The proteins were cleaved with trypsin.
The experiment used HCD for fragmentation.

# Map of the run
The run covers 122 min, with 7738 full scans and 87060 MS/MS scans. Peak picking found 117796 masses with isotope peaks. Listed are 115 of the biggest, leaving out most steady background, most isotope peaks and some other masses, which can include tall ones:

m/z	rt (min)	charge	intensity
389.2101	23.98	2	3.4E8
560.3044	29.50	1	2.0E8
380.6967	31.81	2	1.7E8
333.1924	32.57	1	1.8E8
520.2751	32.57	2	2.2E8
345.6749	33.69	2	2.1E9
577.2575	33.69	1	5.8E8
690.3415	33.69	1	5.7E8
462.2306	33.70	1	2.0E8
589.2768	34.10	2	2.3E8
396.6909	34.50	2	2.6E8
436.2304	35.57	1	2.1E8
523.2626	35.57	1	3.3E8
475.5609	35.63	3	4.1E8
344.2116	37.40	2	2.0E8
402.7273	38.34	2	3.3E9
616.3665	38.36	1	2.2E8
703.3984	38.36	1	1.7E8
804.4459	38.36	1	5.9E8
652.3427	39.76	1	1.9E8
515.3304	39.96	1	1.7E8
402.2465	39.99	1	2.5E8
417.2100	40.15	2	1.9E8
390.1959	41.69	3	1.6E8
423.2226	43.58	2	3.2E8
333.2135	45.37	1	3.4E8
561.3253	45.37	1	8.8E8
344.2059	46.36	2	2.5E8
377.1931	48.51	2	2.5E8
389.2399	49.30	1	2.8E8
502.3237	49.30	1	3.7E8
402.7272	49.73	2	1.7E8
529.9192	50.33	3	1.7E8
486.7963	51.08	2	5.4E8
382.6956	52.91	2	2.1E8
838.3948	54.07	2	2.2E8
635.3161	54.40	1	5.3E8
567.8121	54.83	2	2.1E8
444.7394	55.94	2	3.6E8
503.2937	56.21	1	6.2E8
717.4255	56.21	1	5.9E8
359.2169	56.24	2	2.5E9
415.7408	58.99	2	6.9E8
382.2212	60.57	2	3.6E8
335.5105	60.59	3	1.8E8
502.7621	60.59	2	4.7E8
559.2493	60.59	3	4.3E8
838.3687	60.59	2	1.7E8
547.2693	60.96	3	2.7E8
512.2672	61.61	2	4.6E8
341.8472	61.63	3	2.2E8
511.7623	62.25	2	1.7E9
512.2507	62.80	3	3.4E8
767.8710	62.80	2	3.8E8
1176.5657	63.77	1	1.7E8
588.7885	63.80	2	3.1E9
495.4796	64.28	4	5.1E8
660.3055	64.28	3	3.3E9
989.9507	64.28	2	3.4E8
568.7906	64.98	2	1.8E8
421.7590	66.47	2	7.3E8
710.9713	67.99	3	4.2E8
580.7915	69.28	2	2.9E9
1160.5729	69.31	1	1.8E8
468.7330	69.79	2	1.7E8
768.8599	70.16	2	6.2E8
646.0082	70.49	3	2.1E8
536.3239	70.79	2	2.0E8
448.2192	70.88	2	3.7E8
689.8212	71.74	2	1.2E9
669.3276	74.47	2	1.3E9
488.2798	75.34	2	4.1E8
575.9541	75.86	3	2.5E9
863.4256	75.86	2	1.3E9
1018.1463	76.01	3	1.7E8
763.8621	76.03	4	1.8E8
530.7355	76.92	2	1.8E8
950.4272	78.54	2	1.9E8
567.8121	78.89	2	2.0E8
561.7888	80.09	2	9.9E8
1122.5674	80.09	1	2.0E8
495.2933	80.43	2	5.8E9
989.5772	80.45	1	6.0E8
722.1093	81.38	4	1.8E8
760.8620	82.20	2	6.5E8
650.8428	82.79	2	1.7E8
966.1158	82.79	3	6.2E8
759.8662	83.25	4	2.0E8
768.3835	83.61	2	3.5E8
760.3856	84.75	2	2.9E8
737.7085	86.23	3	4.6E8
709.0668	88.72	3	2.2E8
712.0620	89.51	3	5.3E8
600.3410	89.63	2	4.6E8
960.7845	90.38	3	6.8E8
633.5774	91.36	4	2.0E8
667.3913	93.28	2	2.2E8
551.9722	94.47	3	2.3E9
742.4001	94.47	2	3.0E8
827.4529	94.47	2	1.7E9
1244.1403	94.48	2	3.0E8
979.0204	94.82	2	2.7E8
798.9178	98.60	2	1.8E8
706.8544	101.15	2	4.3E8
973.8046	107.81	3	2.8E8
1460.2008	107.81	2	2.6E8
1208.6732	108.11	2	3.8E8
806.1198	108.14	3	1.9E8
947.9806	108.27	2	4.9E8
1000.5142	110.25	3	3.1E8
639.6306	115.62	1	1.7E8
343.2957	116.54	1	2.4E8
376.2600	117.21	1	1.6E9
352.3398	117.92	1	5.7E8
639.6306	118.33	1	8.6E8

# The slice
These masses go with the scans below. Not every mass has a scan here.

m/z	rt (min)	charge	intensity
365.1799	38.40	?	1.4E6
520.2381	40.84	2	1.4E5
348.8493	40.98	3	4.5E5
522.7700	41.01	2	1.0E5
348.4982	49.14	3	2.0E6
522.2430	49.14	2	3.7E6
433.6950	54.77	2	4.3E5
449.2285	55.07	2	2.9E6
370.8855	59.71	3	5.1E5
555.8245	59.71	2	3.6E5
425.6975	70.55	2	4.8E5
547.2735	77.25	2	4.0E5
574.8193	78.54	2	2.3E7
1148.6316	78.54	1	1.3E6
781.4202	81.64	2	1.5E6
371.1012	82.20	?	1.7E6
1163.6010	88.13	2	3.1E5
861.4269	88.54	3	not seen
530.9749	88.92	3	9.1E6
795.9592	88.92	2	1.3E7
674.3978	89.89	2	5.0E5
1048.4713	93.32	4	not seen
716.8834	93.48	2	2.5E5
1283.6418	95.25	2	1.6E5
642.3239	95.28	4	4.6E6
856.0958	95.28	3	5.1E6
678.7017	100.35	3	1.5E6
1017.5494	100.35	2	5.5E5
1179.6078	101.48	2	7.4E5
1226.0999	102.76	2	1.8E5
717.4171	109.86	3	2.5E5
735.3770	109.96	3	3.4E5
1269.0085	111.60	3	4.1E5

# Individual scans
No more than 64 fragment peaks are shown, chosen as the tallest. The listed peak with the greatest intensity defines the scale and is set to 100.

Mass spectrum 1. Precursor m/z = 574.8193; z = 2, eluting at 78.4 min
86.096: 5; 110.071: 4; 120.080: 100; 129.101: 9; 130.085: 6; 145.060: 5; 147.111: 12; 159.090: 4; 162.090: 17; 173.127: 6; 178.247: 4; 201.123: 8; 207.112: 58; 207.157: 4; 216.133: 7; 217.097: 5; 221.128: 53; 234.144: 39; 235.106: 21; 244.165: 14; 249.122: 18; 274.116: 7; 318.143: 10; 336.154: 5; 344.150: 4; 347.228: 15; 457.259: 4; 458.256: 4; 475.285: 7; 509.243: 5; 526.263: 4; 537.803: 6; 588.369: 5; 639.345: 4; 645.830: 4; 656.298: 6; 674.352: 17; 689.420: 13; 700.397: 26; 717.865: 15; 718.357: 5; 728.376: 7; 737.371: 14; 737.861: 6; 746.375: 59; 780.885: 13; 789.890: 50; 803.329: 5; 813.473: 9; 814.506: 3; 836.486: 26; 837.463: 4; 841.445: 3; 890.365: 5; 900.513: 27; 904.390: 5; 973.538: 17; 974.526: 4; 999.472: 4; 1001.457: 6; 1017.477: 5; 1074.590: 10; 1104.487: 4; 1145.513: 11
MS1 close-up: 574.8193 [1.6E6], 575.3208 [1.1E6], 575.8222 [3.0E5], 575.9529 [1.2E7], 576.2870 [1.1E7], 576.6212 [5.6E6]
Peak identities: 147.111: y1; 244.165: y2; 700.397: y7; 813.473: y8; 900.513: y9; 249.122: b2; 336.154: b3; 129.101: y1-H2O; 130.085: y1-NH3; 318.143: b3-H2O; 221.128: a2; 86.096: imm. L/I; 120.080: imm. F
What it could be:
1. TFSIGSQALPK (prob. 99%)

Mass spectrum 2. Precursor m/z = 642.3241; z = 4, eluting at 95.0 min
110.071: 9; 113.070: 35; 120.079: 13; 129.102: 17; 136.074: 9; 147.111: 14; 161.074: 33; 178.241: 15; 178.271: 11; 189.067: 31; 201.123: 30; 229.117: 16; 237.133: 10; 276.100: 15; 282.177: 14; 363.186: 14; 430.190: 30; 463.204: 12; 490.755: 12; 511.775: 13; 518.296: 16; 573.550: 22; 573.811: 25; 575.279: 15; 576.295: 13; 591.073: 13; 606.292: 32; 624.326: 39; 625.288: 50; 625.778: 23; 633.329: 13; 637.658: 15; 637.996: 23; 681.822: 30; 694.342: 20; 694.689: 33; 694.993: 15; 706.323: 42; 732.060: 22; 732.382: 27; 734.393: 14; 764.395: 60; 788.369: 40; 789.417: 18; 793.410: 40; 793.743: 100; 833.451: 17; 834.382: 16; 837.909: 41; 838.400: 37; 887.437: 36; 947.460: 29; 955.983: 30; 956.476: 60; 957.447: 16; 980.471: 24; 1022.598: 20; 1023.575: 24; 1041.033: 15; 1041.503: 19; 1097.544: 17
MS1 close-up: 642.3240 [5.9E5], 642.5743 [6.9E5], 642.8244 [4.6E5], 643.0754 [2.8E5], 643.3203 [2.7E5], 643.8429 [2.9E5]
Peak identities: 147.111: y1; 363.186: y3; 606.292: y5; 625.288: y11^2; 681.822: y12^2; 788.369: y14^2; 837.909: y15^2; 887.437: y16^2; 955.983: y17^2; 637.658: y17^3; 1041.033: y19^2; 694.342: y19^3; 732.060: y20^3; 764.395: y21^3; 573.550: y21^4; 189.067: b2; 276.100: b3; 793.410: b8; 129.102: y1-H2O; 947.460: y17-NH3^2; 161.074: a2; 110.071: imm. H; 637.996: y17^3 M+1; 956.476: y17^2 M+1
What it could be:
1. GMSPLAVHVVNVLGGREEDGWSEK (prob. 99%)

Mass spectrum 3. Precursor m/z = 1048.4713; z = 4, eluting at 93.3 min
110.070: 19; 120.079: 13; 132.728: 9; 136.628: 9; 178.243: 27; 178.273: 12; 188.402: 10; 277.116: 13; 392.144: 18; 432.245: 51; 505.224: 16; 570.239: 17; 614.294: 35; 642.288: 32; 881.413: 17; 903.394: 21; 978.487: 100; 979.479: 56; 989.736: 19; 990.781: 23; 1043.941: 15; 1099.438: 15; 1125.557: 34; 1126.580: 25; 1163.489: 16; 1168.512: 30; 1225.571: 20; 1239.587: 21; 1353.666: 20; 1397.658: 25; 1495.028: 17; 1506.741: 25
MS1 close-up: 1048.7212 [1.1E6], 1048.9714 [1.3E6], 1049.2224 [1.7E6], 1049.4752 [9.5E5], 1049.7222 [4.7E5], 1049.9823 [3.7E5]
Peak identities: 432.245: y4; 978.487: y10; 1125.557: y11; 1353.666: y13; 277.116: b2; 392.144: b3; 505.224: b4; 642.288: b5; 614.294: a5; 110.070: imm. H; 120.079: imm. F
What it could be:
1. FEDIHPYSVSYSWDKQVEDEDHMEVFPAGSSFPSTK (prob. 90%)

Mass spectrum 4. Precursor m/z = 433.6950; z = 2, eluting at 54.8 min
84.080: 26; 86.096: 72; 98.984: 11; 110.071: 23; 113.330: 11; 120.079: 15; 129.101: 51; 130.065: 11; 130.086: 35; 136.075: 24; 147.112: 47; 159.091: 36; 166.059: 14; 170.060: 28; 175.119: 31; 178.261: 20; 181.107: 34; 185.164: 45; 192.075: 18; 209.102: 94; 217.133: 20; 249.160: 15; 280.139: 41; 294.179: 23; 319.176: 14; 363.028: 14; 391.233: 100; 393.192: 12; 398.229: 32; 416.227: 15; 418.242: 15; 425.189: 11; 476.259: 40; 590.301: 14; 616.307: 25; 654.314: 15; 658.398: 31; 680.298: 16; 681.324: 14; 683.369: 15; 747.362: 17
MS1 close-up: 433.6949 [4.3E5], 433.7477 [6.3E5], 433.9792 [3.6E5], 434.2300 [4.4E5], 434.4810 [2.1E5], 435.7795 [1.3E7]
Peak identities: 175.119: y1; 319.176: y3; 418.242: y4; 680.298: y6; 616.307: y6-CH4SO; 425.189: p-NH3^2; 159.091: imm. W
What it could be:
1. WDM(ox)VGSR (prob. 90%)

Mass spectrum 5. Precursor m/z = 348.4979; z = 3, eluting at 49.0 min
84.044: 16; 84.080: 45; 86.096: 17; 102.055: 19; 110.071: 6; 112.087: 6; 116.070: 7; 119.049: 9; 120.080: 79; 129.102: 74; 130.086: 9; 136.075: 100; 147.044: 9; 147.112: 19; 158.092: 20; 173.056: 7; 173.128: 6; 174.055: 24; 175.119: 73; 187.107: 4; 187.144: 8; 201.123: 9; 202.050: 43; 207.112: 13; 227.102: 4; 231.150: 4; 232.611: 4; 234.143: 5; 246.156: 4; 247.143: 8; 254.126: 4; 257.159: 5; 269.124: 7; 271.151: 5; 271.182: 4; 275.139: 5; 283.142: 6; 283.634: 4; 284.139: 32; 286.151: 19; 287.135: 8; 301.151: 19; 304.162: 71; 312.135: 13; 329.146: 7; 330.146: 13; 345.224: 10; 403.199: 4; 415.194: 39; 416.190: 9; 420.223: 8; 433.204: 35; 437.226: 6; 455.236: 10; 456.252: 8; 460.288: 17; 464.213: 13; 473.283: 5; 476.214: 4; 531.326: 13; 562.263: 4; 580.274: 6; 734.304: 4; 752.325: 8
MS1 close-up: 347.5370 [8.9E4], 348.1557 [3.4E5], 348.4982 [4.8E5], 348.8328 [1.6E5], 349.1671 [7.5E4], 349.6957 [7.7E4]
Peak identities: 175.119: y1; 304.162: y2; 433.204: y3; 580.274: y4; 752.325: y6; 464.213: b4; 232.611: b4^2; 158.092: y1-NH3; 286.151: y2-H2O; 287.135: y2-NH3; 415.194: y3-H2O; 562.263: y4-H2O; 734.304: y6-H2O; 275.139: b2-NH3; 173.056: int(GD); 301.151: int(KGD); 84.044: imm. E-H2O; 84.080: imm. K-NH3; 102.055: imm. E; 112.087: imm. R-NH3; 120.080: imm. F; 136.075: imm. Y
What it could be:
1. YKGDFEER (prob. 99%)

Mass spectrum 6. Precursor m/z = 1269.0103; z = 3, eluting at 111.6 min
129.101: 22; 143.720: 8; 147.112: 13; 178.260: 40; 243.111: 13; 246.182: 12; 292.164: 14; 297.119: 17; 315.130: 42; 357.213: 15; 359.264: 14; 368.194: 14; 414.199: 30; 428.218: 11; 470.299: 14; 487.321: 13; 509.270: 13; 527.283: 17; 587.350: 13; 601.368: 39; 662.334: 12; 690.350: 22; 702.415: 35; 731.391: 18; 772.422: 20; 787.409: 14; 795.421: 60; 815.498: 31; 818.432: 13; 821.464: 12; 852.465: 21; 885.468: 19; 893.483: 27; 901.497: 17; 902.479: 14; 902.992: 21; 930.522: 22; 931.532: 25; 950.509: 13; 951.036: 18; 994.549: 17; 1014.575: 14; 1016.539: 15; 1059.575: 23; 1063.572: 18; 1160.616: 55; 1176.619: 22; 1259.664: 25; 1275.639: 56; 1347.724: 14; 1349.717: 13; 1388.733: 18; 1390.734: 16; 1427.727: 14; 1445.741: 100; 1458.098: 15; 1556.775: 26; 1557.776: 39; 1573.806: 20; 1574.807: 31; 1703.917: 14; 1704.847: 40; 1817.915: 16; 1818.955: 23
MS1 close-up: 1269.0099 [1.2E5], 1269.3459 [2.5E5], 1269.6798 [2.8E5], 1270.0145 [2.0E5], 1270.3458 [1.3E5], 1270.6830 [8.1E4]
Peak identities: 147.112: y1; 246.182: y2; 359.264: y3; 487.321: y4; 601.368: y5; 702.415: y6; 815.498: y7; 930.522: y8; 1059.575: y9; 1160.616: y10; 1275.639: y11; 1388.733: y12; 1445.741: y13; 1573.806: y14; 787.409: y14^2; 1704.847: y15; 1817.915: y16; 315.130: b3; 414.199: b4; 527.283: b5; 690.350: b6; 818.432: b7; 1016.539: b9; 1347.724: b12; 731.391: b13^2; 795.421: b14^2; 902.479: b16^2; 994.549: b18^2; 129.101: y1-H2O; 470.299: y4-NH3; 1427.727: y13-H2O; 1556.775: y14-NH3; 297.119: b3-H2O; 509.270: b5-H2O; 1259.664: b11-NH3; 893.483: b16-H2O^2; 950.509: b17-NH3^2; 243.111: int(NQ); 292.164: int(YK); 931.532: y8 M+1; 1557.776: y14-NH3 M+1; 1574.807: y14 M+1
What it could be:
1. ENAVLYKPTFLANQITLALMQGLDTEDLTNQLVK (prob. 99%)

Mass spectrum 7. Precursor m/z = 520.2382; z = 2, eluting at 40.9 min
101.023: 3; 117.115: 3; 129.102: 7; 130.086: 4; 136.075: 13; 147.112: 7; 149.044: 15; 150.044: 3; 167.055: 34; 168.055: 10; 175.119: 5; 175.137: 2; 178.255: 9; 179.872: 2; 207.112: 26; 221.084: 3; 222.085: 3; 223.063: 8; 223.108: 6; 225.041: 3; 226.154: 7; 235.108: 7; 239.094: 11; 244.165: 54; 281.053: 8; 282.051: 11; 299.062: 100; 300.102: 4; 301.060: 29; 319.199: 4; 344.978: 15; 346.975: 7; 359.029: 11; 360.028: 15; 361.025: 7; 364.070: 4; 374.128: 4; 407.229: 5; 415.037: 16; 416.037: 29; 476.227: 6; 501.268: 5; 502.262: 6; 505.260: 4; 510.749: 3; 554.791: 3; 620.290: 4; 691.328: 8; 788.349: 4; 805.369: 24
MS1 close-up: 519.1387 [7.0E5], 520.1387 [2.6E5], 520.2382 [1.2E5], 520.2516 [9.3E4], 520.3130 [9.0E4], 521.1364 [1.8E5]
Peak identities: 147.112: y1; 319.199: y3; 505.260: y5; 620.290: y6; 691.328: y7; 805.369: y8; 235.108: b2; 129.102: y1-H2O; 130.086: y1-NH3; 788.349: y8-NH3; 207.112: a2; 136.075: imm. Y
What it could be:
1. AYNADADTAK (prob. 99%)

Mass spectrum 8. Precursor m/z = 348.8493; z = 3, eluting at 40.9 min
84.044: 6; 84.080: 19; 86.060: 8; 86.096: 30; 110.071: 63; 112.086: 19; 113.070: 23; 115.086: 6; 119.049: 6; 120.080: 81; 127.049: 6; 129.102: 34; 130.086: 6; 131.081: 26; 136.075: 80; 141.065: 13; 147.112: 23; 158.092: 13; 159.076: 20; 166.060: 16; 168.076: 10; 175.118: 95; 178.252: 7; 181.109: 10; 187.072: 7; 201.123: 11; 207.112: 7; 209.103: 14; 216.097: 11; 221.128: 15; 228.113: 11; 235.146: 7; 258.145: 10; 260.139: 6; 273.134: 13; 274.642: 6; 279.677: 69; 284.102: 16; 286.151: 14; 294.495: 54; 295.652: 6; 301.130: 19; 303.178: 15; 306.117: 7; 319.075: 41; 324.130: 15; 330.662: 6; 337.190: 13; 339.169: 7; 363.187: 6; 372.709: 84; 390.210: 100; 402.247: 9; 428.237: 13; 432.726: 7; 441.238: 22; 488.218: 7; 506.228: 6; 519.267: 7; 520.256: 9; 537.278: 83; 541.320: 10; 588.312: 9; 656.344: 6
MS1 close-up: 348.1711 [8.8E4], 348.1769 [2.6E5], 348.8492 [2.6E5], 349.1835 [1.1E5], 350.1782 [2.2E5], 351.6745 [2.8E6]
Peak identities: 175.118: y1; 279.677: y4^2; 337.190: y5^2; 372.709: y6^2; 441.238: y7^2; 294.495: y7^3; 301.130: b2; 158.092: y1-NH3; 428.237: y3-NH3; 541.320: y4-NH3; 656.344: y5-NH3; 432.726: y7-NH3^2; 273.134: a2; 324.130: int(HAD); 86.096: imm. L/I; 110.071: imm. H; 112.086: imm. R-NH3; 136.075: imm. Y
What it could be:
1. YHADLNRR (prob. 99%)

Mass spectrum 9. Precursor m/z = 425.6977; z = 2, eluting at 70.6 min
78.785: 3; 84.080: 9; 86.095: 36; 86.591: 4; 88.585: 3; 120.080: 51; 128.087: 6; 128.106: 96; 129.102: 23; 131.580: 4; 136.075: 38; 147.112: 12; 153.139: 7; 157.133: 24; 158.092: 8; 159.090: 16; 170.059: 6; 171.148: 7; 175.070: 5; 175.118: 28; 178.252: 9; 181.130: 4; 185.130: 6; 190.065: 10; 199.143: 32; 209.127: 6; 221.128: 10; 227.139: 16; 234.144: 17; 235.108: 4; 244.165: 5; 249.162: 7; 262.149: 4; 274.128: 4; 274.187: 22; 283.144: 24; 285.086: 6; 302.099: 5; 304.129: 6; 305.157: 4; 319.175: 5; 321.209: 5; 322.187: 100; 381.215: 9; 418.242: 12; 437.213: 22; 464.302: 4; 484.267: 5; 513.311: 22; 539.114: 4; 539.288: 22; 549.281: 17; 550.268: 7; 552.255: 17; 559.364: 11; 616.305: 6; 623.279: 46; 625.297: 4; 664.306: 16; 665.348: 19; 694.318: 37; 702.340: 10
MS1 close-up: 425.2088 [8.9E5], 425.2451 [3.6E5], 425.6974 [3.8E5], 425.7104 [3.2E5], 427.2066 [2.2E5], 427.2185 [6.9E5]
Compared with scan 4, the neutral mass is about 15.99 Da lighter. The peaks in common include scan 4's y1, y3 and y4. Moved by the same mass: that scan's y6 to 664.306.
Peak identities: 175.118: y1; 262.149: y2; 319.175: y3; 418.242: y4; 549.281: y5; 664.306: y6; 158.092: y1-NH3; 159.090: imm. W
What it could be:
1. WDMVGSR (prob. 90%)

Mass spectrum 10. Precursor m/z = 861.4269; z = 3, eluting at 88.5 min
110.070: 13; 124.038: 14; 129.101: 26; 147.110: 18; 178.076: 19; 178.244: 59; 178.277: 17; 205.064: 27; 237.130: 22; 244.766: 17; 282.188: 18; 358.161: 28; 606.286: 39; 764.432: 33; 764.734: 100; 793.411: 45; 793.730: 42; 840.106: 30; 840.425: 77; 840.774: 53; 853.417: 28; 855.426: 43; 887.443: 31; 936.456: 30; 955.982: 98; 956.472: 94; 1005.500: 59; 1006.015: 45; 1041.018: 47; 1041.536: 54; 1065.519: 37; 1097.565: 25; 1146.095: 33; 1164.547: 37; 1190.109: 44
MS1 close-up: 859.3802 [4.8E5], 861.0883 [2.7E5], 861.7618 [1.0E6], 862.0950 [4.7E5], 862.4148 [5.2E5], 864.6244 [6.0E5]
Against scan 2, this peptide measures about 15.99 Da heavier. Recurring here: scan 2's y1, y5, y16^2, y17^2 and y19^2. Shifted by that mass: that scan's b2 to 205.064.
Peak identities: 147.110: y1; 606.286: y5; 887.443: y16^2; 955.982: y17^2; 1005.500: y18^2; 1041.018: y19^2; 1097.565: y20^2; 1146.095: y21^2; 793.411: y22^3; 205.064: b2; 129.101: y1-H2O; 855.426: p-H2O^3; 110.070: imm. H
What it could be:
1. GM(ox)SPLAVHVVNVLGGREEDGWSEK (prob. 90%)

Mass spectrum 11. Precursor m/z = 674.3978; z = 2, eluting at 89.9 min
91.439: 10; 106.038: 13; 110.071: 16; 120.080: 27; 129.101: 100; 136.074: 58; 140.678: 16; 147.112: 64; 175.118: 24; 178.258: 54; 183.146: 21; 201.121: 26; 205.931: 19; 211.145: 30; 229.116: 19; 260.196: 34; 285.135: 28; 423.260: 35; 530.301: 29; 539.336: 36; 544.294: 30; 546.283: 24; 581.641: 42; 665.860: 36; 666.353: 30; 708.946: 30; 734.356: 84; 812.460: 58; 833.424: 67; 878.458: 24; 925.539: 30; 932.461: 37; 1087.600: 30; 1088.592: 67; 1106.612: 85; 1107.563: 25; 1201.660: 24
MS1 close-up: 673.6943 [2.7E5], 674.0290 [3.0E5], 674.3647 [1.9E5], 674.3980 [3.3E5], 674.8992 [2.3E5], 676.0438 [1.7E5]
Peak identities: 147.112: y1; 260.196: y2; 423.260: y3; 1106.612: y9; 812.460: b7; 925.539: b8; 1088.592: b9; 1201.660: b10; 129.101: y1-H2O; 285.135: b5-NH3^2; 136.074: imm. Y
What it could be:
1. KIDNDLIIYLK (prob. 99%)

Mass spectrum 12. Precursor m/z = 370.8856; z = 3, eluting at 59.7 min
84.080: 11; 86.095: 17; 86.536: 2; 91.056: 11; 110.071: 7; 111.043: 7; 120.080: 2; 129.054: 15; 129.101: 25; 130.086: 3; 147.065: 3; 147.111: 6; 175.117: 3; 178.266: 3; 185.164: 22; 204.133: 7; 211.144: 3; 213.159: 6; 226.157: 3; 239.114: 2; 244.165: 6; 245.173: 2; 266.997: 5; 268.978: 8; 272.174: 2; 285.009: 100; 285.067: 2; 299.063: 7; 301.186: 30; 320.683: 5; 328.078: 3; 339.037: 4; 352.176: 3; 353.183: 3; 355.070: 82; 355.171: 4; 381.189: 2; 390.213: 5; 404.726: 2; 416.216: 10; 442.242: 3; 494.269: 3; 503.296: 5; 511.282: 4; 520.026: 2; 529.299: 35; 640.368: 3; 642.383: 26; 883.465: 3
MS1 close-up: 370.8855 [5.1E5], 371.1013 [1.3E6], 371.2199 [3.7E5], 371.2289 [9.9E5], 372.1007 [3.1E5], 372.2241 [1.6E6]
Peak identities: 147.111: y1; 204.133: y2; 390.213: y3; 503.296: y4; 640.368: y5; 320.683: y5^2; 883.465: y8; 442.242: y8^2; 129.101: y1-H2O; 130.086: y1-NH3; 404.726: y7-H2O^2; 211.144: b2-NH3; 84.080: imm. K-NH3; 86.095: imm. L/I; 110.071: imm. H
What it could be:
1. VKGSVHLWGK (prob. 90%)

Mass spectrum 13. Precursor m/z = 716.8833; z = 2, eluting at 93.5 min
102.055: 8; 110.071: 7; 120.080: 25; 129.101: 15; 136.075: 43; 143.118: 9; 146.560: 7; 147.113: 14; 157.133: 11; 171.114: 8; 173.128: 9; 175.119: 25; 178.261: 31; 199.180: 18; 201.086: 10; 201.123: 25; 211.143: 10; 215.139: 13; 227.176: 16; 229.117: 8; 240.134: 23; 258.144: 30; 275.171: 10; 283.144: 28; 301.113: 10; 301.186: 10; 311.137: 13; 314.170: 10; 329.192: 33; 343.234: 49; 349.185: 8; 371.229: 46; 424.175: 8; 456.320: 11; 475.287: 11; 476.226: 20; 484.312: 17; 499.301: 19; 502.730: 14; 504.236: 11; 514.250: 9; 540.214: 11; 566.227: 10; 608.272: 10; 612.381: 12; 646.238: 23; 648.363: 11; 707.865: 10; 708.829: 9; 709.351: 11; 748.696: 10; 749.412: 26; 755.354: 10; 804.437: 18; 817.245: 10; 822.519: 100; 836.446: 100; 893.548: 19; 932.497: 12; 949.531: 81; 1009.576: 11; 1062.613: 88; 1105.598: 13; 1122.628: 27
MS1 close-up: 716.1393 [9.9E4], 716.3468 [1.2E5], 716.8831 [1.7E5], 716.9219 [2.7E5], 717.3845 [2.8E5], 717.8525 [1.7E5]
Peak identities: 175.119: y1; 329.192: y3; 499.301: y5; 612.381: y6; 822.519: y8; 893.548: y9; 1122.628: y11; 311.137: b2; 540.214: b4; 1105.598: y11-NH3; 283.144: a2; 707.865: p-H2O^2; 301.113: int(NDA); 120.080: imm. F; 136.075: imm. Y
What it could be:
1. YFNDAPLLAVPGR (prob. 99%)
Another precursor seems to contribute: LSGIIISTSVLSSR (2+, m/z 716.92): 201.123: b2; 258.144: b3; 349.185: y3; 371.229: b4; 484.312: b5; 648.363: y6; 749.412: y7; 836.446: y8; 949.531: y9; 1062.613: y10

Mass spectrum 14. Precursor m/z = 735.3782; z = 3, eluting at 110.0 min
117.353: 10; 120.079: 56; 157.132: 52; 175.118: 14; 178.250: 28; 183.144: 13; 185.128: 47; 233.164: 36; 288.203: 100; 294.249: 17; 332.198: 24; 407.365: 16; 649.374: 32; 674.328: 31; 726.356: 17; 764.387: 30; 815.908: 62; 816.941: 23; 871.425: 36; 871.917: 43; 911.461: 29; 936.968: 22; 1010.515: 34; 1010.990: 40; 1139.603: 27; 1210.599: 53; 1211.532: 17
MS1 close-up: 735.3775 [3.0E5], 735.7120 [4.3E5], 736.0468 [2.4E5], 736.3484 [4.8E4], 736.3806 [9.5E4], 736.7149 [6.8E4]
Peak identities: 175.118: y1; 288.203: y2; 649.374: y5; 764.387: y6; 911.461: y7; 1210.599: y10; 674.328: y11^2; 815.908: y13^2; 936.968: y15^2; 1010.515: y16^2; 185.128: b2; 332.198: b3; 871.425: y14-H2O^2; 871.917: y14-NH3^2; 157.132: a2; 120.079: imm. F
What it could be:
1. ALFLEPWHADIFDFVDIR (prob. 99%)

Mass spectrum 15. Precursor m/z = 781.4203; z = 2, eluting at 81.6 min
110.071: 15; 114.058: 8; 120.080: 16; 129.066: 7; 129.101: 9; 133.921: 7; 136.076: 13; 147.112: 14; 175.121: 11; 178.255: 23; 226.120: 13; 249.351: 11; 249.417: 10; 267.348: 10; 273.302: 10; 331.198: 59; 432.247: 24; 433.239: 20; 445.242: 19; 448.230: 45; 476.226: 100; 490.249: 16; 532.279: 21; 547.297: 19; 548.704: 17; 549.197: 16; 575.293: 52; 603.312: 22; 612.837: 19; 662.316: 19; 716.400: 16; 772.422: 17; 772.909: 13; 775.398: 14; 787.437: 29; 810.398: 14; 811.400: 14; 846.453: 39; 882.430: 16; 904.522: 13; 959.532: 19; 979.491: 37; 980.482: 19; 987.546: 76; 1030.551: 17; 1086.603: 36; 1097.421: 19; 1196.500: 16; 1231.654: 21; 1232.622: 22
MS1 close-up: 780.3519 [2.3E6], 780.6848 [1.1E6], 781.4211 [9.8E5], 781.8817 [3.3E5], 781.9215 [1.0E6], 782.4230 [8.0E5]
Peak identities: 147.112: y1; 331.198: y3; 445.242: y4; 532.279: y5; 603.312: y6; 716.400: y7; 787.437: y8; 987.546: y10; 1086.603: y11; 476.226: b4; 575.293: b5; 662.316: b6; 775.398: b7; 846.453: b8; 959.532: b9; 1030.551: b10; 1231.654: b12; 129.101: y1-H2O; 448.230: a4; 547.297: a5; 772.422: p-H2O^2; 772.909: p-NH3^2; 110.071: imm. H
What it could be:
1. (pyro)-QNLHVSIAIASNPSK (prob. 99%)

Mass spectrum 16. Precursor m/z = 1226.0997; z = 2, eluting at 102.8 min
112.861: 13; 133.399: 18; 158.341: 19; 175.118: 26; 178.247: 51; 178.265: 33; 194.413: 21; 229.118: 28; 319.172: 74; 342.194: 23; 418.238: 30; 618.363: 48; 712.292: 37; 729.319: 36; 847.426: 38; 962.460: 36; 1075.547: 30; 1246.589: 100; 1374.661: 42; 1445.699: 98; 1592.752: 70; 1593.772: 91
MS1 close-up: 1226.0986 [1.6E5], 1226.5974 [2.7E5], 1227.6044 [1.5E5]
Peak identities: 175.118: y1; 319.172: y3; 418.238: y4; 618.363: y6; 847.426: y8; 962.460: y9; 1075.547: y10; 1246.589: y12; 1374.661: y13; 1445.699: y14; 1592.752: y15; 729.319: b7-NH3; 229.118: int(ID)
What it could be:
1. ALFANDNLFAQGNIDNDLSVSGR (prob. 99%)

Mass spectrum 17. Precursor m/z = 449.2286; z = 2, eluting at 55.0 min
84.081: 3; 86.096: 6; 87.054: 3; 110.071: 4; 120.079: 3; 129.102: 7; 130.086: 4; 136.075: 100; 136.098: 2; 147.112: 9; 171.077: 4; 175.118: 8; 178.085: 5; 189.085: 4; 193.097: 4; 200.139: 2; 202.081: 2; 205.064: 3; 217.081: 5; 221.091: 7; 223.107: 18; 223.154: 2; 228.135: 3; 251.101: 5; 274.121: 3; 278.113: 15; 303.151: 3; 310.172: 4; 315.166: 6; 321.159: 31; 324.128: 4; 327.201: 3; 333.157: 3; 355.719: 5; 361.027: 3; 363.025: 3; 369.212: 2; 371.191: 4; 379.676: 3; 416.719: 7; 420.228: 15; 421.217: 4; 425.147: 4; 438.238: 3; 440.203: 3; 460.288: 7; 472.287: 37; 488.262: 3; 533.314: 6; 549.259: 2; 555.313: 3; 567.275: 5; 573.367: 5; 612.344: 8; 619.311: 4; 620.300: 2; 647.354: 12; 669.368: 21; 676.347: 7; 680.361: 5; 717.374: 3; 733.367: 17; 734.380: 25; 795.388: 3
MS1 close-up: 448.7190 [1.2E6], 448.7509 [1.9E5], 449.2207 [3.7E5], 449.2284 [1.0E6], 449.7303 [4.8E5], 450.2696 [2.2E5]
Peak identities: 147.112: y1; 321.159: y2; 420.228: y3; 533.314: y4; 647.354: y5; 734.380: y6; 251.101: b2; 129.102: y1-H2O; 130.086: y1-NH3; 717.374: y6-NH3; 223.107: a2; 200.139: int(NL-CO); 202.081: int(SN); 228.135: int(NL); 274.121: int(VC[+71.0371]); 315.166: int(SNL); 327.201: int(NLV); 84.081: imm. K-NH3; 86.096: imm. L/I; 87.054: imm. N; 136.075: imm. Y
What it could be:
1. YSNLVC[+71.0371]K (prob. 90%)

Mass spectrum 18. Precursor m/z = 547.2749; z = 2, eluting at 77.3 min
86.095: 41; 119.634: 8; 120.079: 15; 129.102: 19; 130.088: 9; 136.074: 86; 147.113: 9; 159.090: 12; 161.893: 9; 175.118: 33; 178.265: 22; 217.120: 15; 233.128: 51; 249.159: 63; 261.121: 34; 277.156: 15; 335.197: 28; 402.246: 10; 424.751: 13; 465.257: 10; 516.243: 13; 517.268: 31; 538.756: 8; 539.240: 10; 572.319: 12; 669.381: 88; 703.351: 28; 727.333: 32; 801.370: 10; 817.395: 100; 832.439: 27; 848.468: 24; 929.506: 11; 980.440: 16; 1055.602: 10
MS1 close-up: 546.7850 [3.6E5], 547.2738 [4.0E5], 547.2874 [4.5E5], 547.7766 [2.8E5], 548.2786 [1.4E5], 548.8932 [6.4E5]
Peak identities: 175.118: y1; 402.246: y3; 517.268: y4; 703.351: y5; 817.395: y6; 980.440: y7; 277.156: b2; 249.159: a2; 538.756: p-NH3^2; 86.095: imm. L/I; 136.074: imm. Y; 159.090: imm. W
What it could be:
1. LYNWDVQR (prob. 99%)

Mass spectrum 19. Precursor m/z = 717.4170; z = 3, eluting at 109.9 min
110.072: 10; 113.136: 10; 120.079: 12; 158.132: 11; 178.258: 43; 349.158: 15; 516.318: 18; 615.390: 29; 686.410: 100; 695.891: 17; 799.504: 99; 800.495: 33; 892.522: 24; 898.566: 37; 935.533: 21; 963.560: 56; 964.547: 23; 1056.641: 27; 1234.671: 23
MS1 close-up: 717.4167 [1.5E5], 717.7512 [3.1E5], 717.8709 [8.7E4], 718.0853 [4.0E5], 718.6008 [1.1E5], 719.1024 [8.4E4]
Peak identities: 516.318: y4; 615.390: y5; 686.410: y6; 799.504: y7; 898.566: y8; 1056.641: y10; 892.522: b9; 963.560: b10; 1234.671: b13-H2O; 110.072: imm. H
What it could be:
1. STIHILGLGAMGTVLAVDLLR (prob. 90%)

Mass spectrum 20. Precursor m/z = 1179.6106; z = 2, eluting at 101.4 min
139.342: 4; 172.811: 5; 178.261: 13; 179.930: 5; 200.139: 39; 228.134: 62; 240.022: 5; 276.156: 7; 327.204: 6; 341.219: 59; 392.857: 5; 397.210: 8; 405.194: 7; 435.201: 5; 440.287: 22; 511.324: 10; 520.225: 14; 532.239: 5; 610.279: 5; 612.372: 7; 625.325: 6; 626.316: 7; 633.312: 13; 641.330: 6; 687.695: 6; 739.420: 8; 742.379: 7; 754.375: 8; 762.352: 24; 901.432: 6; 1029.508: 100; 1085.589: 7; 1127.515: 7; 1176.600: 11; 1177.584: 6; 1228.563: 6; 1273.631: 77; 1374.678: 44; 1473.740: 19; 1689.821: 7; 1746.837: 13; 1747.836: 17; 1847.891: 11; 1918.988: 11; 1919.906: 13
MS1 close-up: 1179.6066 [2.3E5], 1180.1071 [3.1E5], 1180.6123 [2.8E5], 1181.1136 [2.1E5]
Peak identities: 276.156: y2; 405.194: y3; 520.225: y4; 633.312: y5; 762.352: y6; 1029.508: y9; 1273.631: y11; 1374.678: y12; 1473.740: y13; 1689.821: y15; 1746.837: y16; 1847.891: y17; 228.134: b2; 341.219: b3; 440.287: b4; 511.324: b5; 612.372: b6; 1085.589: b11; 200.139: a2; 397.210: int(PGIE); 641.330: int(PFPGIE); 1747.836: y16 M+1
What it could be:
1. NIIVATGSEVTPFPGIEIDEEK (prob. 99%)

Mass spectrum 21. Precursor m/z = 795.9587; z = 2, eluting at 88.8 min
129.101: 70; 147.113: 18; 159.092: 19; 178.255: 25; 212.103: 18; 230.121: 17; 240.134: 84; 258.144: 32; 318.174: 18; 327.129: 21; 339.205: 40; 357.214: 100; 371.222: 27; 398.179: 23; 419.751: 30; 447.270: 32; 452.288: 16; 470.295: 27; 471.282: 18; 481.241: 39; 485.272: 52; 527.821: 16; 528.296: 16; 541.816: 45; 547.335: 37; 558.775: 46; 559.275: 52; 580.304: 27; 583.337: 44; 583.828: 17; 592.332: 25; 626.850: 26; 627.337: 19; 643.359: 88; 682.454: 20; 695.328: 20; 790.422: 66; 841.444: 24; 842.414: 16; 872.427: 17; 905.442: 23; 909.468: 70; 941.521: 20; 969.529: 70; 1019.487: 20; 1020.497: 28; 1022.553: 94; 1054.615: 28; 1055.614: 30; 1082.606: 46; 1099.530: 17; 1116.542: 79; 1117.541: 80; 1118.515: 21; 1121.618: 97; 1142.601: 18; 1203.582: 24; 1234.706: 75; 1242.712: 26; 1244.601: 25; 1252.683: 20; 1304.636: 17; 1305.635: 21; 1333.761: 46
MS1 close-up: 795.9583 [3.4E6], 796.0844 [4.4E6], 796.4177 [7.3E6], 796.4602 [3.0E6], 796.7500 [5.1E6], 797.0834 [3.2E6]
Peak identities: 147.113: y1; 318.174: y3; 481.241: y4; 580.304: y5; 695.328: y6; 909.468: y8; 1022.553: y9; 1121.618: y10; 1234.706: y11; 1333.761: y12; 258.144: b2; 357.214: b3; 470.295: b4; 682.454: b6; 129.101: y1-H2O; 240.134: b2-H2O; 339.205: b3-H2O; 452.288: b4-H2O; 547.335: b10-NH3^2
What it could be:
1. EKVIVILTDVYGNK (prob. 99%)

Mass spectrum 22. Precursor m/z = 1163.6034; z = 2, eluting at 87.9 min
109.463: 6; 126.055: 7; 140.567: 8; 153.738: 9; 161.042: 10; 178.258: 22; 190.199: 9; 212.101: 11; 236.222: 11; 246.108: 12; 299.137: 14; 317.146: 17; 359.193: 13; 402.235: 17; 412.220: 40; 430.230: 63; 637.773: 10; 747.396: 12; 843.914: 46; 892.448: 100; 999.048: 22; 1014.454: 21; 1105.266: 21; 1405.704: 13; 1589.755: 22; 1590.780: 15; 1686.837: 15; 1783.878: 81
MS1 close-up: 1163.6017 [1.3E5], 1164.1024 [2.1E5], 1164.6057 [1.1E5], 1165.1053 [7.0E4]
Peak identities: 747.396: y6; 1405.704: y13; 1589.755: y15; 1686.837: y16; 843.914: y16^2; 1783.878: y17; 892.448: y17^2; 246.108: b3; 359.193: b4; 430.230: b5; 412.220: b5-H2O; 402.235: a5; 212.101: int(PN); 299.137: int(TNT-H2O); 317.146: int(TNT)
What it could be:
1. SSAIAIPPPSPASSTNTPNLFEK (prob. 90%)

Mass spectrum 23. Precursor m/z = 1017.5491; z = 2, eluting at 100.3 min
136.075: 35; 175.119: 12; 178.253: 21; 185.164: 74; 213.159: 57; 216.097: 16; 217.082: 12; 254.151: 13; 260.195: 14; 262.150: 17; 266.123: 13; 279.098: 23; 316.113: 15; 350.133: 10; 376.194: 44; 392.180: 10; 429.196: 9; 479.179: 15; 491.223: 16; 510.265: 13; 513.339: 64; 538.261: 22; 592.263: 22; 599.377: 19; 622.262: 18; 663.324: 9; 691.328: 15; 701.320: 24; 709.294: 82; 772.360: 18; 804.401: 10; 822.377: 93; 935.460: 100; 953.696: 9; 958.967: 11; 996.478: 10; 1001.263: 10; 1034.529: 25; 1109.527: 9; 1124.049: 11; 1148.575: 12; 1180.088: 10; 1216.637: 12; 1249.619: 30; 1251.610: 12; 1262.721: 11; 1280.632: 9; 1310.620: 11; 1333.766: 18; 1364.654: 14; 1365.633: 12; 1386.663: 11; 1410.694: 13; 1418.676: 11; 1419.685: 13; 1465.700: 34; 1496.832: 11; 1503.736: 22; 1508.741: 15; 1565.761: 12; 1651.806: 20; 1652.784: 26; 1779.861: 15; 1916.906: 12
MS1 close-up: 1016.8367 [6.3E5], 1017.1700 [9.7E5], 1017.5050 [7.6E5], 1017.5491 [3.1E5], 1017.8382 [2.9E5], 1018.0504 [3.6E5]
Peak identities: 260.195: y2; 513.339: y5; 1262.721: y12; 1333.766: y13; 1496.832: y14; 217.082: b2; 538.261: b5; 701.320: b6; 772.360: b7; 1503.736: b14-H2O; 510.265: a5; 136.075: imm. Y
What it could be:
1. SEIAHYAFTTLTSVPGVLK (prob. 90%)
Another precursor seems to contribute: VLYDAEISQIHQSVTDTNVILSMDNSR (3+, m/z 1016.84): 175.119: y1; 213.159: b2; 262.150: y2; 376.194: y3; 491.223: y4; 622.262: y5; 691.328: b6; 709.294: y6; 822.377: y7; 935.460: y8; 1034.529: y9; 1148.575: y10; 1249.619: y11; 1465.700: y13; 1779.861: y16; 1916.906: y17

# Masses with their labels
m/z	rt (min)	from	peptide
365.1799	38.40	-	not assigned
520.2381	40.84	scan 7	AYNADADTAK
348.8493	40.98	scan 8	YHADLNRR
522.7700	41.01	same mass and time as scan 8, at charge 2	YHADLNRR
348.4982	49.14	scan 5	YKGDFEER
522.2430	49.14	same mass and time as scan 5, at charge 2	YKGDFEER
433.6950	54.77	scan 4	WDM(ox)VGSR
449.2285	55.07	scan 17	YSNLVC[+71.0371]K
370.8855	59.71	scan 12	VKGSVHLWGK
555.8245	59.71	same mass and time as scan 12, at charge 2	VKGSVHLWGK
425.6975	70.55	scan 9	WDMVGSR
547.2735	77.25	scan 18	LYNWDVQR
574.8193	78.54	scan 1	TFSIGSQALPK
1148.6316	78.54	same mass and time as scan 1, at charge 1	TFSIGSQALPK
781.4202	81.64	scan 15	(pyro)-QNLHVSIAIASNPSK
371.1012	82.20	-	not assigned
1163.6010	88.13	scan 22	SSAIAIPPPSPASSTNTPNLFEK
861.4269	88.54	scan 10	GM(ox)SPLAVHVVNVLGGREEDGWSEK
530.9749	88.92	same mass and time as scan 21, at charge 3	EKVIVILTDVYGNK
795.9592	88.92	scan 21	EKVIVILTDVYGNK
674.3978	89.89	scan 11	KIDNDLIIYLK
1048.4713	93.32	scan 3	FEDIHPYSVSYSWDKQVEDEDHMEVFPAGSSFPSTK
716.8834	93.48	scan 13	YFNDAPLLAVPGR
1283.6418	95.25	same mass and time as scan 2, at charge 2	GMSPLAVHVVNVLGGREEDGWSEK
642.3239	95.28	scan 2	GMSPLAVHVVNVLGGREEDGWSEK
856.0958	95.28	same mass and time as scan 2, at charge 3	GMSPLAVHVVNVLGGREEDGWSEK
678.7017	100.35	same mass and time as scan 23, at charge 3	SEIAHYAFTTLTSVPGVLK
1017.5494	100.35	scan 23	SEIAHYAFTTLTSVPGVLK
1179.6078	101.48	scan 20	NIIVATGSEVTPFPGIEIDEEK
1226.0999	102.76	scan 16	ALFANDNLFAQGNIDNDLSVSGR
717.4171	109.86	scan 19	STIHILGLGAMGTVLAVDLLR
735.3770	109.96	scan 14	ALFLEPWHADIFDFVDIR
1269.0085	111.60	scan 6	ENAVLYKPTFLANQITLALMQGLDTEDLTNQLVK